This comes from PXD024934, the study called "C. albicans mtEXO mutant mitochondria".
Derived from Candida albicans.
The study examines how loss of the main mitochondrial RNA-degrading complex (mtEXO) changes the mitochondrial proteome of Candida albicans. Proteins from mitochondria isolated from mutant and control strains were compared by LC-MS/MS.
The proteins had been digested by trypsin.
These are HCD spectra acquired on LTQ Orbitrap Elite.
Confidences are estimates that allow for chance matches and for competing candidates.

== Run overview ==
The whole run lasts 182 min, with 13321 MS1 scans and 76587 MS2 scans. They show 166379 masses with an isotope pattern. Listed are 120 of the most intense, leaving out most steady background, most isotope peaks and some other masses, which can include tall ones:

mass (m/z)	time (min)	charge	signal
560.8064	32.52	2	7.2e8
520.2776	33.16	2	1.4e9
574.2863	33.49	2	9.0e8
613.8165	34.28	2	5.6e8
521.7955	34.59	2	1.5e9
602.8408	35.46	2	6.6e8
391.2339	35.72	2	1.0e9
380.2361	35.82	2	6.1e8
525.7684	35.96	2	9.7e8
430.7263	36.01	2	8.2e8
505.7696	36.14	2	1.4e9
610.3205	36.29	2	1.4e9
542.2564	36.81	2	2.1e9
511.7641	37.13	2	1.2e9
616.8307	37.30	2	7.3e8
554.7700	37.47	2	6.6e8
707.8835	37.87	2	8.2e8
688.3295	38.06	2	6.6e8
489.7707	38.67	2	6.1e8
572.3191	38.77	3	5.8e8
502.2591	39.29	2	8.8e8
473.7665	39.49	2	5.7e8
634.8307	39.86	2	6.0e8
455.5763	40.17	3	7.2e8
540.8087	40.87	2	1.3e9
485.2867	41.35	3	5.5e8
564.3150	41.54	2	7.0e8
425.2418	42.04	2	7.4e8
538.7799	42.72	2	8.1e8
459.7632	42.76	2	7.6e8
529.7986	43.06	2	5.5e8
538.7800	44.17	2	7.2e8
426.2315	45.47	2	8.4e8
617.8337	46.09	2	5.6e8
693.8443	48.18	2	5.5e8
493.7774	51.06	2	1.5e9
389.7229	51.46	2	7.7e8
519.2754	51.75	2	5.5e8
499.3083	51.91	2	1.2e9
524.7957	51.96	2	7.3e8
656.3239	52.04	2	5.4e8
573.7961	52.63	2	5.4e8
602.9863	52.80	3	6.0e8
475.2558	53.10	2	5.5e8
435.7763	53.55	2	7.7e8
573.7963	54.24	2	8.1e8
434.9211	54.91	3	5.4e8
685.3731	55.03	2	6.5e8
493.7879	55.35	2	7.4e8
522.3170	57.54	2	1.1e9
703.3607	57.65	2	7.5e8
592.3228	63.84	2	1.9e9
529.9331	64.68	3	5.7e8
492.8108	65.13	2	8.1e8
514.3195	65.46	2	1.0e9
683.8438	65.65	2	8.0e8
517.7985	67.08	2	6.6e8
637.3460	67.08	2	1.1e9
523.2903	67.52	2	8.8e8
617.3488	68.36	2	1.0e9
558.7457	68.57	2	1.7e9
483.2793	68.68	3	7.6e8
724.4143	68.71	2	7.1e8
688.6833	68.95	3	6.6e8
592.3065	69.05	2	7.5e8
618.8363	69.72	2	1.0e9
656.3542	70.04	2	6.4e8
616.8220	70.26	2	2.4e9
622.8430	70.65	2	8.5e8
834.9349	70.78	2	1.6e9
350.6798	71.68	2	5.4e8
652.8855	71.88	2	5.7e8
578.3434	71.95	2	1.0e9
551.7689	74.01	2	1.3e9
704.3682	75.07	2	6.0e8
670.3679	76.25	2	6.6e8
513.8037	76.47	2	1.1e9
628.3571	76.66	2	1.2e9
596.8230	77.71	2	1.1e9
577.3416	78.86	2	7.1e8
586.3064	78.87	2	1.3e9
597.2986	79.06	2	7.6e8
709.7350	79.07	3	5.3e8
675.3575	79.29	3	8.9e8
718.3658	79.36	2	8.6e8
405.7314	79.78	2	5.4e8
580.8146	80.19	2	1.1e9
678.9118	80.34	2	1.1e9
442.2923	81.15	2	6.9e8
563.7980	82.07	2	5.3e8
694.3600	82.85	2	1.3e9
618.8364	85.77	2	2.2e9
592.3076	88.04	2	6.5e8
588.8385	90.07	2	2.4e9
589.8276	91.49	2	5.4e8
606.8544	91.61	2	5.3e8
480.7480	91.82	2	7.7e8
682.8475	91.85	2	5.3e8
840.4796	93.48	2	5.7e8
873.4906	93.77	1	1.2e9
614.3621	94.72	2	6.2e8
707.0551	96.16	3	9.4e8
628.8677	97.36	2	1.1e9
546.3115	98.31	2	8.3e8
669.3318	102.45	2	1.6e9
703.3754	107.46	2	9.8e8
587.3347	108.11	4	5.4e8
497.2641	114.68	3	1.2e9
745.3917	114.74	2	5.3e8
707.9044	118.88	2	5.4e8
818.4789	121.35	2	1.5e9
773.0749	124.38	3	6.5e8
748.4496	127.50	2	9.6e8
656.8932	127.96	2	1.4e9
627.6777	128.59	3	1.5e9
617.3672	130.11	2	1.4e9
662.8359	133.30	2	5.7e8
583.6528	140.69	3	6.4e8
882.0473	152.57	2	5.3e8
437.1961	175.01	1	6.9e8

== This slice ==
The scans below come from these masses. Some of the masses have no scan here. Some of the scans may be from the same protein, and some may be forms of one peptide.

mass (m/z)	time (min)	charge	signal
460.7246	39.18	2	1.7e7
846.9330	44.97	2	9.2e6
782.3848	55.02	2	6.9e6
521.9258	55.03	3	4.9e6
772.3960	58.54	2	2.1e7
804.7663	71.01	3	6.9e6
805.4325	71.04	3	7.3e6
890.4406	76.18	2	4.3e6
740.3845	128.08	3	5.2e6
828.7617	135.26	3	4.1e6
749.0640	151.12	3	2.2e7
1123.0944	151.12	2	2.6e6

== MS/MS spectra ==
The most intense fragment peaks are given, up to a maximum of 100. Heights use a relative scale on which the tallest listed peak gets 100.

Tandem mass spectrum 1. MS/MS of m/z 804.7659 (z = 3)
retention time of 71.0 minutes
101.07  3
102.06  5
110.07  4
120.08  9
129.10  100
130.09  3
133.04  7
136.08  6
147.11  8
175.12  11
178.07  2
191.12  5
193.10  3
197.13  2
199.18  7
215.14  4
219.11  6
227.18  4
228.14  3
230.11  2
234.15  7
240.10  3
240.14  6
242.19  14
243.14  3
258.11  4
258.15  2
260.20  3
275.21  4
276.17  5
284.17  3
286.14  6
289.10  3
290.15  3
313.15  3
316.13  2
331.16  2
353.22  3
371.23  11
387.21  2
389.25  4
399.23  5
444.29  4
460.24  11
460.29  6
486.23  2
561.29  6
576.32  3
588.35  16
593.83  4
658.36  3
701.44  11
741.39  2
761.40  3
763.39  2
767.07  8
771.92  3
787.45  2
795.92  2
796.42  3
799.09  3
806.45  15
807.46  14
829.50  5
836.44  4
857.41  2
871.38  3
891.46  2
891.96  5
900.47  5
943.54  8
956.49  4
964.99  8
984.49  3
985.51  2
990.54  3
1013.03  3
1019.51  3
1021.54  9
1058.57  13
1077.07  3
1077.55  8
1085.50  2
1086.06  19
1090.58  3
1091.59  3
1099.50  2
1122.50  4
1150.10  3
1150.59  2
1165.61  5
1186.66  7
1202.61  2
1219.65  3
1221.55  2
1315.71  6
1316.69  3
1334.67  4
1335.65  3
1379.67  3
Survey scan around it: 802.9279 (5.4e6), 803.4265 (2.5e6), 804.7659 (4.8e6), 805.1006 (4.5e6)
Putative peptide: IKELEQENLEKDNQIQALTR - very high, 99%
From: Tropomyosin (TPM2, A0A1D8PTR7)
Peak annotations: 1086.06 [y18++]; 588.35 [y5]; 242.19 [b2]; 1058.57 [y9]; 701.44 [y6]; 371.23 [b3]; 175.12 [y1]; 1021.54 [y17++]; 943.54 [y8]; 1077.55 [y18-NH3++]; 964.99 [y16++]; 767.07 [y19+++]; 1186.66 [y10]; 234.15 [b4-NH3++]; 1315.71 [y11]; 460.29 [y4]; 276.17 [y2]; 900.47 [y15++]; 102.06 [immonium E]; 891.96 [y15-NH3++]; 829.50 [y7]; 836.44 [y14++]; 389.25 [y3]; 593.83 [y10++]; 956.49 [y16-NH3++]; 101.07 [immonium Q]; 771.92 [y13++]; 799.09 [precursor-NH3+++]; 1150.10 [y19++]; 1013.03 [y17-NH3++]; 353.22 [b3-H2O]; 658.36 [y11++]; 891.46 [y15-H2O++]; 486.23 [KDNQ internal]

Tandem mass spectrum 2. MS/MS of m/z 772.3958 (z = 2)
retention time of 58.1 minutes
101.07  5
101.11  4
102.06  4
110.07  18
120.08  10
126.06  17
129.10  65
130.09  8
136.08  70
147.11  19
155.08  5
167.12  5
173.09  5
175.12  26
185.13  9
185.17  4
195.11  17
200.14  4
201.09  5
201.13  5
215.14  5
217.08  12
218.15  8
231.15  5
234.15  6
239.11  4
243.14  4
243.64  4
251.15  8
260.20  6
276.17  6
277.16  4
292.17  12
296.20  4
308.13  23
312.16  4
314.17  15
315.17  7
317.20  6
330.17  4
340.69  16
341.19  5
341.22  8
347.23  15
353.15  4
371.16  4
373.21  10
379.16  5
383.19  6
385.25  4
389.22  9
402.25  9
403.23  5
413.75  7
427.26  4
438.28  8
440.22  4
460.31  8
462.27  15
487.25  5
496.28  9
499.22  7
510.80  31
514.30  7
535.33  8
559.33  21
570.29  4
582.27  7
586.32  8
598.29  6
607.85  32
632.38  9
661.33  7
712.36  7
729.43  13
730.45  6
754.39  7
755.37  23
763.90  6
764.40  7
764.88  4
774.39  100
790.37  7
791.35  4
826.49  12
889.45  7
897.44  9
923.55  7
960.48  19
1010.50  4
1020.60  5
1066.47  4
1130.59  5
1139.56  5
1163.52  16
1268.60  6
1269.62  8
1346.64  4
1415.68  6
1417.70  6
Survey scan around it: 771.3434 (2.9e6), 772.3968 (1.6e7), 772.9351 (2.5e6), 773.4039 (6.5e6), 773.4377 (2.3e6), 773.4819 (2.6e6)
Putative peptide: KFEELTETYNAAK - high, 90%
From: Tropomyosin (TPM2, A0A1D8PTR7)
Peak annotations: 136.08 [immonium Y]; 129.10 [y1-H2O]; 960.48 [b8-H2O]; 147.11 [y1]; 120.08 [immonium F]; 897.44 [y8]; 130.09 [y1-NH3]; 218.15 [y2]; 1268.60 [y11]; 276.17 [b2]; 1415.68 [y12]; 201.13 [y2-NH3]; 1139.56 [y10]; 403.23 [y4]; 440.22 [y8-H2O++]; 200.14 [y2-H2O]; 1010.50 [y9]; 101.11 [a1]; 570.29 [y10++]; 102.06 [immonium E]

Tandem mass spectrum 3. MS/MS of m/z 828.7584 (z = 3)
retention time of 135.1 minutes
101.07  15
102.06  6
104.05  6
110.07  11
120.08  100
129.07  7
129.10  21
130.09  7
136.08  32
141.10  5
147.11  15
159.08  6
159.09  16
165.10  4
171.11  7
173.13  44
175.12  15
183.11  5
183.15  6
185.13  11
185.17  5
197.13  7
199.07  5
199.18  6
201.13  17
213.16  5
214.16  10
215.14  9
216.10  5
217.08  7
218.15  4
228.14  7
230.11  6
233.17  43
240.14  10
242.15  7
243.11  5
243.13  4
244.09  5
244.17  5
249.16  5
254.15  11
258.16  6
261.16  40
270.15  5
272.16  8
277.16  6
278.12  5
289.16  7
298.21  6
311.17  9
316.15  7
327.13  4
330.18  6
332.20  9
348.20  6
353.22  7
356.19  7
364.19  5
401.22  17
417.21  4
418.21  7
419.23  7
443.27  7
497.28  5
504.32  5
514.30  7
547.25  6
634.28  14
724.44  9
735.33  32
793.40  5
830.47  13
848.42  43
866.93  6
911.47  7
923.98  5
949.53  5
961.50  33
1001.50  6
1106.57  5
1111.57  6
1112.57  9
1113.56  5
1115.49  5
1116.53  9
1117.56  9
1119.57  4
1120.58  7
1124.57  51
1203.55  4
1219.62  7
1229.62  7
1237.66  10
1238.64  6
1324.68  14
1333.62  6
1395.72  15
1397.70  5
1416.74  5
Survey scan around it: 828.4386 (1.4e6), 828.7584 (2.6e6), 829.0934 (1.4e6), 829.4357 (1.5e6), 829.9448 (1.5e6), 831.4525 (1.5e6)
Putative peptide: SIDTQIEINQLIDTLNNHTSSK - high, 90%
From: Uncharacterized protein (FOB64_005258, A0A8H6BUI6)
Peak annotations: 1124.57 [b10-H2O]; 173.13 [a2]; 961.50 [y17-H2O++]; 129.10 [y1-H2O]; 201.13 [b2]; 147.11 [y1]; 101.07 [immonium Q]; 1324.68 [y12-H2O]; 110.07 [immonium H]; 1237.66 [b11-H2O]; 1117.56 [b20-NH3++]; 1116.53 [y10]; 130.09 [y1-NH3]; 356.19 [INQ internal]; 316.15 [b3]; 1229.62 [y11]; 102.06 [immonium E]; 1001.50 [y9]; 1238.64 [b11-NH3]; 183.11 [b2-H2O]
Likely also present: FLASLYILTSEEGGR, charge 2, m/z 828.44; its peaks: 175.12 [y1]; 261.16 [b2]; 289.16 [y3]; 332.20 [b3]; 418.21 [y4]; 419.23 [b4]; 547.25 [y5]; 634.28 [y6]; 735.33 [y7]; 848.42 [y8]; 1395.72 [y13]

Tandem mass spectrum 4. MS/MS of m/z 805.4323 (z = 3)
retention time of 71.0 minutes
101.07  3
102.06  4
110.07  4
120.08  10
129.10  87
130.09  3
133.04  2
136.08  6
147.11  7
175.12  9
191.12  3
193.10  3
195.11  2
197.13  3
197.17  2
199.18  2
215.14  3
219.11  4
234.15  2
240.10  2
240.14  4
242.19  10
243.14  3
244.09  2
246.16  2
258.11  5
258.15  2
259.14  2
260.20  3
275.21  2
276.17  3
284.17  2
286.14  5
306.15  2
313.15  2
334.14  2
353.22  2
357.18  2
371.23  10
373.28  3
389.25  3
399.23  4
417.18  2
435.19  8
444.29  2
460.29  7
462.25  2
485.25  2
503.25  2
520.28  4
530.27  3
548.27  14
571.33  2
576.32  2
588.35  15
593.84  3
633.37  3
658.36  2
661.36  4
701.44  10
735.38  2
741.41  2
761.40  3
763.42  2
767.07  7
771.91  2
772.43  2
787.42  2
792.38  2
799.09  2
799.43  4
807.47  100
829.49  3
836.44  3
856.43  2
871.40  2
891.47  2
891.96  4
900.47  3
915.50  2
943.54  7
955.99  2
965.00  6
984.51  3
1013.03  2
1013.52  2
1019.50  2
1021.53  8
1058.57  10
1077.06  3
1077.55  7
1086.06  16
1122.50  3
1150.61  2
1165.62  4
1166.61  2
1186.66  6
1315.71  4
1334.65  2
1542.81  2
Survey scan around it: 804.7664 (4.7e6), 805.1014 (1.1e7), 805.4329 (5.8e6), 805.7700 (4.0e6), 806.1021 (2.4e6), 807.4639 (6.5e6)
Putative peptide: IKELEQENLEKDNQIQALTR isolated at M+2 - very high, 99%
From: Tropomyosin (TPM2, A0A1D8PTR7)
Peak annotations: 1086.06 [y18++]; 588.35 [y5]; 242.19 [b2]; 371.23 [b3]; 1058.57 [y9]; 701.44 [y6]; 175.12 [y1]; 1021.53 [y17++]; 460.29 [y4]; 943.54 [y8]; 767.07 [y19+++]; 1077.55 [y18-NH3++]; 965.00 [y16++]; 1186.66 [y10]; 1315.71 [y11]; 102.06 [immonium E]; 799.43 [precursor-NH3+++ 13C]; 891.96 [y15-NH3++]; 900.47 [y15++]; 1077.06 [y18-H2O++]; 101.07 [immonium Q]; 276.17 [y2]; 829.49 [y7]; 389.25 [y3]; 593.84 [y10++]; 836.44 [y14++]; 984.51 [b8]; 856.43 [b14++]; 955.99 [y16-H2O++]; 771.91 [y13++]; 234.15 [b4-NH3++]; 353.22 [b3-H2O]; 799.09 [precursor-NH3+++]; 571.33 [y5-NH3]; 1013.03 [y17-NH3++]; 891.47 [y15-H2O++]; 357.18 [ENL internal]; 735.38 [b12++]; 658.36 [y11++]; 259.14 [y2-NH3]

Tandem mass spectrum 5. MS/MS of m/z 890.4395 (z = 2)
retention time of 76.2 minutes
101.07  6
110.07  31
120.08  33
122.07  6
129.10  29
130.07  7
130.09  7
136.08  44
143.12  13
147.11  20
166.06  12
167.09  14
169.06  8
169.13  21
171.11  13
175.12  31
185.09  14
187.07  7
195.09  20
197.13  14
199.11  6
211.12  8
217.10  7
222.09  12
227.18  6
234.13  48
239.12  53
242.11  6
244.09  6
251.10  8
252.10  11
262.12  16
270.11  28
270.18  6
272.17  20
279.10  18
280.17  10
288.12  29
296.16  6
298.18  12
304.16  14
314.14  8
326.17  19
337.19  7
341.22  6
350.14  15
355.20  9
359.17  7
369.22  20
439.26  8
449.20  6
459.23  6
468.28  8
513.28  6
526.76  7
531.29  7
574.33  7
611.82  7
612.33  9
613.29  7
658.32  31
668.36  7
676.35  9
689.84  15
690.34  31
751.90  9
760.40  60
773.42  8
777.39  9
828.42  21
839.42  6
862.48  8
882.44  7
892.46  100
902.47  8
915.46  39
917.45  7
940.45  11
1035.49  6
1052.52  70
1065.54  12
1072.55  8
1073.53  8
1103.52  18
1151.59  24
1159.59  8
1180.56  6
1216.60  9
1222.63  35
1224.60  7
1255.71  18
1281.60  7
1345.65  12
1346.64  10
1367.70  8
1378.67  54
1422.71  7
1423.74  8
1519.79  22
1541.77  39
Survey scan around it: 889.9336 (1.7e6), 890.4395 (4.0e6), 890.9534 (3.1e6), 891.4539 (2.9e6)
Putative peptide: THPVEIYYTPEFQR - very high, 99%
From: RNA helicase (CAALFM_C301560WA, Q5AJA5)
Peak annotations: 239.12 [b2]; 136.08 [immonium Y]; 1541.77 [y12]; 120.08 [immonium F]; 110.07 [immonium H]; 175.12 [y1]; 326.17 [PVE internal]; 1103.52 [y8]; 1345.65 [y10]; 1216.60 [y9]; 676.35 [y5]; 777.39 [y6]; 211.12 [a2]; 439.26 [PVEI internal]; 101.07 [immonium Q]

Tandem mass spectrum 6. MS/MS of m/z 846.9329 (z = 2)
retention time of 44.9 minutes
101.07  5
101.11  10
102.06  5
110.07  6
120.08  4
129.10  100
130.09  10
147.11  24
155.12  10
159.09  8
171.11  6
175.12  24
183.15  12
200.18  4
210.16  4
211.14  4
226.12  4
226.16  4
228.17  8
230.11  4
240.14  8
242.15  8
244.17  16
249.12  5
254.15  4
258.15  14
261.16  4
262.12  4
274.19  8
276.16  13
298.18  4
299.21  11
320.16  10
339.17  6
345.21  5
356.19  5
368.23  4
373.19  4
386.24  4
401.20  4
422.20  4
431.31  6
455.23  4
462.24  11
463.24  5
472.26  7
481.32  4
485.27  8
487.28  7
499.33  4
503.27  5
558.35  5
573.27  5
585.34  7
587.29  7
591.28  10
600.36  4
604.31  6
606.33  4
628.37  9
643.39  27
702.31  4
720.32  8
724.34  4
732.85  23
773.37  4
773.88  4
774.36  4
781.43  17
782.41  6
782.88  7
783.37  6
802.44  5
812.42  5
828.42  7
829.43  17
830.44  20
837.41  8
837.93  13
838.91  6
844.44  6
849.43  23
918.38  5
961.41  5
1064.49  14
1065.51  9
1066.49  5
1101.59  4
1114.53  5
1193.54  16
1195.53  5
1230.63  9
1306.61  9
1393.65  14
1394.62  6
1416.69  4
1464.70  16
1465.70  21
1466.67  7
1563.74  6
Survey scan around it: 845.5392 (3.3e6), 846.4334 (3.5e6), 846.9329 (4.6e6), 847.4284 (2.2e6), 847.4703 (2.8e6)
Putative peptide: KVASLESEKEEWEK isolated at M+1 - very high, 99%
From: Tropomyosin (TPM2, A0A1D8PTR7)
Peak annotations: 129.10 [y1-H2O]; 147.11 [y1]; 732.85 [y12++]; 1465.70 [y12 13C]; 1193.54 [y9]; 1464.70 [y12]; 258.15 [y2-H2O]; 1064.49 [y8]; 1393.65 [y11]; 276.16 [y2]; 462.24 [y3]; 299.21 [b3]; 101.11 [a1]; 130.09 [y1-NH3]; 591.28 [y4]; 628.37 [b6]; 1306.61 [y10]; 1230.63 [b11]; 720.32 [y5]; 159.09 [immonium W]; 228.17 [b2]; 844.44 [b8]; 573.27 [y4-H2O]; 102.06 [immonium E]; 499.33 [b5]; 368.23 [b4-H2O]; 200.18 [a2]; 481.32 [b5-H2O]; 210.16 [b2-H2O]; 386.24 [b4]; 211.14 [b2-NH3]; 724.34 [y12-NH3++]; 773.88 [y13-NH3++]; 702.31 [y5-H2O]; 401.20 [ASLE internal]; 773.37 [b13++]; 1101.59 [b10]

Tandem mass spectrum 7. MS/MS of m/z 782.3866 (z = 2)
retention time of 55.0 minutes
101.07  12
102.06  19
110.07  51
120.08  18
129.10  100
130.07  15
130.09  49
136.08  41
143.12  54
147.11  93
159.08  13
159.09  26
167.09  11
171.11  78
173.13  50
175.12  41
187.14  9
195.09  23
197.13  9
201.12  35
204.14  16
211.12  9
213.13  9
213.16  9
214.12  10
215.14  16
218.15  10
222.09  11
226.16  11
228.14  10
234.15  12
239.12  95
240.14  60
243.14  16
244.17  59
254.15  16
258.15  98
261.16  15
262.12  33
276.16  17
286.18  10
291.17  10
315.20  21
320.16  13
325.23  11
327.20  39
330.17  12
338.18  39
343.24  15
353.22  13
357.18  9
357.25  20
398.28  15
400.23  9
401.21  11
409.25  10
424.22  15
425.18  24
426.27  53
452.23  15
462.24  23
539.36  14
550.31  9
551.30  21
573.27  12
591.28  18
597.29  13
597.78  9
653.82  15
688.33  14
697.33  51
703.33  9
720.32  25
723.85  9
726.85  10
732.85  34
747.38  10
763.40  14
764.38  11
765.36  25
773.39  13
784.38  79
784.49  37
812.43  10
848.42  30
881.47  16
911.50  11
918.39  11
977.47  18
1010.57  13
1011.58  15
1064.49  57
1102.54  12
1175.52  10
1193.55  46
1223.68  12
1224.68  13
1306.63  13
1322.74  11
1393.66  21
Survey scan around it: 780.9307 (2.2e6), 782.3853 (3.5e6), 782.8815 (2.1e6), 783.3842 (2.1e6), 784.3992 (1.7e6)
Putative peptide: VASLESEKEEWEK - very high, 99%
From: Tropomyosin (TPM2, A0A1D8PTR7)
Peak annotations: 129.10 [y1-H2O]; 258.15 [b3]; 147.11 [y1]; 171.11 [b2]; 240.14 [b3-H2O]; 1064.49 [y8]; 143.12 [a2]; 697.33 [y11++]; 130.09 [y1-NH3]; 1193.55 [y9]; 732.85 [y12++]; 848.42 [y6]; 159.09 [immonium W]; 720.32 [y5]; 462.24 [y3]; 1393.66 [y11]; 102.06 [immonium E]; 591.28 [y4]; 977.47 [y7]; 276.16 [y2]; 653.82 [y10++]; 688.33 [y11-H2O++]; 353.22 [b4-H2O]; 773.39 [precursor-H2O++]; 1306.63 [y10]; 573.27 [y4-H2O]; 330.17 [SLE internal]; 1102.54 [b10]; 401.21 [ASLE internal]; 1175.52 [y9-H2O]; 723.85 [y12-H2O++]

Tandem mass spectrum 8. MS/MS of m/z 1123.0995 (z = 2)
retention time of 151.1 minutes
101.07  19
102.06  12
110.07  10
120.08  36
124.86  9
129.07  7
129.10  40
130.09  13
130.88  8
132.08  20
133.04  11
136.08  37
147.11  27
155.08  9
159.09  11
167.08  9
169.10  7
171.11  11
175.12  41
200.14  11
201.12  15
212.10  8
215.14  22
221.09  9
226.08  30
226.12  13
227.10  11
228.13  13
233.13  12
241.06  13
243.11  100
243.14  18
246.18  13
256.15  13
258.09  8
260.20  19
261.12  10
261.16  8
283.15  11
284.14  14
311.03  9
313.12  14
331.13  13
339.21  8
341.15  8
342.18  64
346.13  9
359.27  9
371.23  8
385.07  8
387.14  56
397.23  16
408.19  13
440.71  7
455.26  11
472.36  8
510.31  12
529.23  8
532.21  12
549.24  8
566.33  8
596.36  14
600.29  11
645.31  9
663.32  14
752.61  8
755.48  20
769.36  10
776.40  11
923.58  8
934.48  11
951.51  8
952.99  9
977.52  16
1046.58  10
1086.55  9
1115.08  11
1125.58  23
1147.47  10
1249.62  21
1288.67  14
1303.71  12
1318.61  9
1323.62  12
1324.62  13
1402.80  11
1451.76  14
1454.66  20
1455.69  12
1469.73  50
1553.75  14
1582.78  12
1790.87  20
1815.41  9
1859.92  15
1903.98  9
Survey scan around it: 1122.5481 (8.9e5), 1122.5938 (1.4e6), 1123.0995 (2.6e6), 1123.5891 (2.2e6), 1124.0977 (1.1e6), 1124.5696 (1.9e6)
Putative peptide: NQVLEEEVEKLETSLNEIK isolated at M+1 - high, 85%
From: Tropomyosin (TPM2, A0A1D8PTR7)
Peak annotations: 243.11 [b2]; 342.18 [b3]; 129.10 [y1-H2O]; 226.08 [b2-NH3]; 147.11 [y1]; 260.20 [y2]; 101.07 [immonium Q]; 130.09 [y1-NH3]; 102.06 [immonium E]; 1303.71 [y11]; 455.26 [b4]; 1402.80 [y12]; 1046.58 [y9]; 371.23 [y3-H2O]

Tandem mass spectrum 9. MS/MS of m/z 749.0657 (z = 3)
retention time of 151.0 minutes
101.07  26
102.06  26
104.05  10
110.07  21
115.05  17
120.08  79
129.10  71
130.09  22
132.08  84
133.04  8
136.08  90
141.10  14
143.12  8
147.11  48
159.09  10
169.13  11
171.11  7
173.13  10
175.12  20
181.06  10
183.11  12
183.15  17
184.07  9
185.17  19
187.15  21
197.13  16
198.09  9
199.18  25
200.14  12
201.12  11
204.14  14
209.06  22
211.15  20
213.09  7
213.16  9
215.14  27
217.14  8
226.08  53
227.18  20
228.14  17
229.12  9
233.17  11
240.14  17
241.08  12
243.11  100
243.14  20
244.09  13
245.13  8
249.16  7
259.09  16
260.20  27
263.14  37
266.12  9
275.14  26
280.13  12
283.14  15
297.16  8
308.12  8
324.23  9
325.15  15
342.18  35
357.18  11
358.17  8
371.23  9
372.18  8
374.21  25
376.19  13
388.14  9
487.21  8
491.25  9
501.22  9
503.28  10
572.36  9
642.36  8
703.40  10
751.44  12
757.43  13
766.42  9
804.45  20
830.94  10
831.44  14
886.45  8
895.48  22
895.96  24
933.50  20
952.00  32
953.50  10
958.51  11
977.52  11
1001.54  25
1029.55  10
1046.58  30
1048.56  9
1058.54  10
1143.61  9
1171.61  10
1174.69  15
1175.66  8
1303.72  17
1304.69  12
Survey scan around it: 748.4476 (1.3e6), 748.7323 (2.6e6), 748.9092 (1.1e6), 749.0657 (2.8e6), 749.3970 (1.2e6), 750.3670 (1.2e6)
Putative peptide: NQVLEEEVEKLETSLNEIK isolated at M+1 - very high, 99%
From: Tropomyosin (TPM2, A0A1D8PTR7)
Peak annotations: 243.11 [b2]; 129.10 [y1-H2O]; 226.08 [b2-NH3]; 147.11 [y1]; 342.18 [b3]; 952.00 [y16++]; 1046.58 [y9]; 260.20 [y2]; 101.07 [immonium Q]; 102.06 [immonium E]; 1001.54 [y17++]; 895.48 [y15++]; 130.09 [y1-NH3]; 933.50 [y8]; 243.14 [y4-H2O++]; 804.45 [y7]; 1303.72 [y11]; 1174.69 [y10]; 325.15 [b3-NH3]; 831.44 [y14++ 13C]; 357.18 [LNE internal]; 503.28 [y4]; 1029.55 [y9-NH3]; 830.94 [y14++]; 703.40 [y6]; 371.23 [y3-H2O]; 501.22 [LEEE internal]; 766.42 [y13++]; 388.14 [EEE internal]; 886.45 [y15-H2O++]; 487.21 [EEEV internal]; 372.18 [LEE internal]

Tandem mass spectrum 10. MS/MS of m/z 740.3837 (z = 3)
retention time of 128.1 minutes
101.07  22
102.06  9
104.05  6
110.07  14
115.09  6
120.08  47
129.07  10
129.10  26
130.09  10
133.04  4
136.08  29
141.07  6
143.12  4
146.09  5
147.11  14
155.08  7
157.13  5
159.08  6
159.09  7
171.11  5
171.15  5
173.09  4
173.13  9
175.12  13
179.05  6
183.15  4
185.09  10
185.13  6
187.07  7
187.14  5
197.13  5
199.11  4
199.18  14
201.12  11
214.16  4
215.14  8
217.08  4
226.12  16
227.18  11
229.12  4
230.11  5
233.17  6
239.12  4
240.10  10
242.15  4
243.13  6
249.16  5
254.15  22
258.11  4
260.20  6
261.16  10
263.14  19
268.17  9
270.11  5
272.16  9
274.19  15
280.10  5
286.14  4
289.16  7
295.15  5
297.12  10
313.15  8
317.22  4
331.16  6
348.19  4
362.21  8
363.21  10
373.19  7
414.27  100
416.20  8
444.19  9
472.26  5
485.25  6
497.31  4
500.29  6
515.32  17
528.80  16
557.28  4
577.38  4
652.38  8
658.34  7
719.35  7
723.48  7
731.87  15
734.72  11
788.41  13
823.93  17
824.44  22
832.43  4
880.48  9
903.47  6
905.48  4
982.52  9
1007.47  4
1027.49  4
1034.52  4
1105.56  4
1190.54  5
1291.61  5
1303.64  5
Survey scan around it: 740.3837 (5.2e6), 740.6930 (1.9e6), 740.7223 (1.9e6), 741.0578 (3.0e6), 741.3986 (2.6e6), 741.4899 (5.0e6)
Putative peptide: TTQIPQFVLYDEMPHLTGK isolated at M+1 - moderate, 65% or TTQIPQFVLYDEMHPLTGK isolated at M+1 - very low, 10%
Two adjacent residues could be the other way round.
From: RNA helicase (CAALFM_C301560WA, Q5AJA5), if the peptide is right
Peak annotations for the first candidate: 120.08 [immonium F]; 136.08 [immonium Y]; 129.10 [y1-H2O]; 101.07 [immonium Q]; 110.07 [immonium H]; 147.11 [y1]; 201.12 [y4-NH3++]; 130.09 [y1-NH3]; 185.09 [b2-H2O]; 102.06 [immonium E]; 652.38 [y6]; 313.15 [b3-H2O]; 104.05 [immonium M]; 331.16 [b3]; 1303.64 [y11]; 1027.49 [y9]

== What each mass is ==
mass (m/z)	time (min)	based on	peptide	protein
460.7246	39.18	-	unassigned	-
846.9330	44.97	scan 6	KVASLESEKEEWEK isolated at M+1	TPM2
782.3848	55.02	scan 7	VASLESEKEEWEK	TPM2
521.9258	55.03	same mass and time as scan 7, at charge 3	VASLESEKEEWEK	TPM2
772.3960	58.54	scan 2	KFEELTETYNAAK	TPM2
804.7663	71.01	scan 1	IKELEQENLEKDNQIQALTR	TPM2
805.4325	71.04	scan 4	IKELEQENLEKDNQIQALTR isolated at M+2	TPM2
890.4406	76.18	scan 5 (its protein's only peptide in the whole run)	THPVEIYYTPEFQR	RNA helicase (Q5AJA5) (rests on one peptide)
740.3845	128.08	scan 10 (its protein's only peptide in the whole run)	TTQIPQFVLYDEMPHLTGK isolated at M+1 (uncertain)	RNA helicase (Q5AJA5), if the peptide is right (rests on one peptide)
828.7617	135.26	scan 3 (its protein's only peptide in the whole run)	SIDTQIEINQLIDTLNNHTSSK	Uncharacterized protein (A0A8H6BUI6) (rests on one peptide)
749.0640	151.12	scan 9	NQVLEEEVEKLETSLNEIK isolated at M+1	TPM2
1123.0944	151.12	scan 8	NQVLEEEVEKLETSLNEIK isolated at M+1	TPM2

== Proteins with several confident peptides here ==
- Scans 1, 2, 4, 6, 7, 8 and 9: 5 peptides of Tropomyosin (TPM2, A0A1D8PTR7). These scans cover residues 29-48, 50-68 and 122-148 of its 161 residues.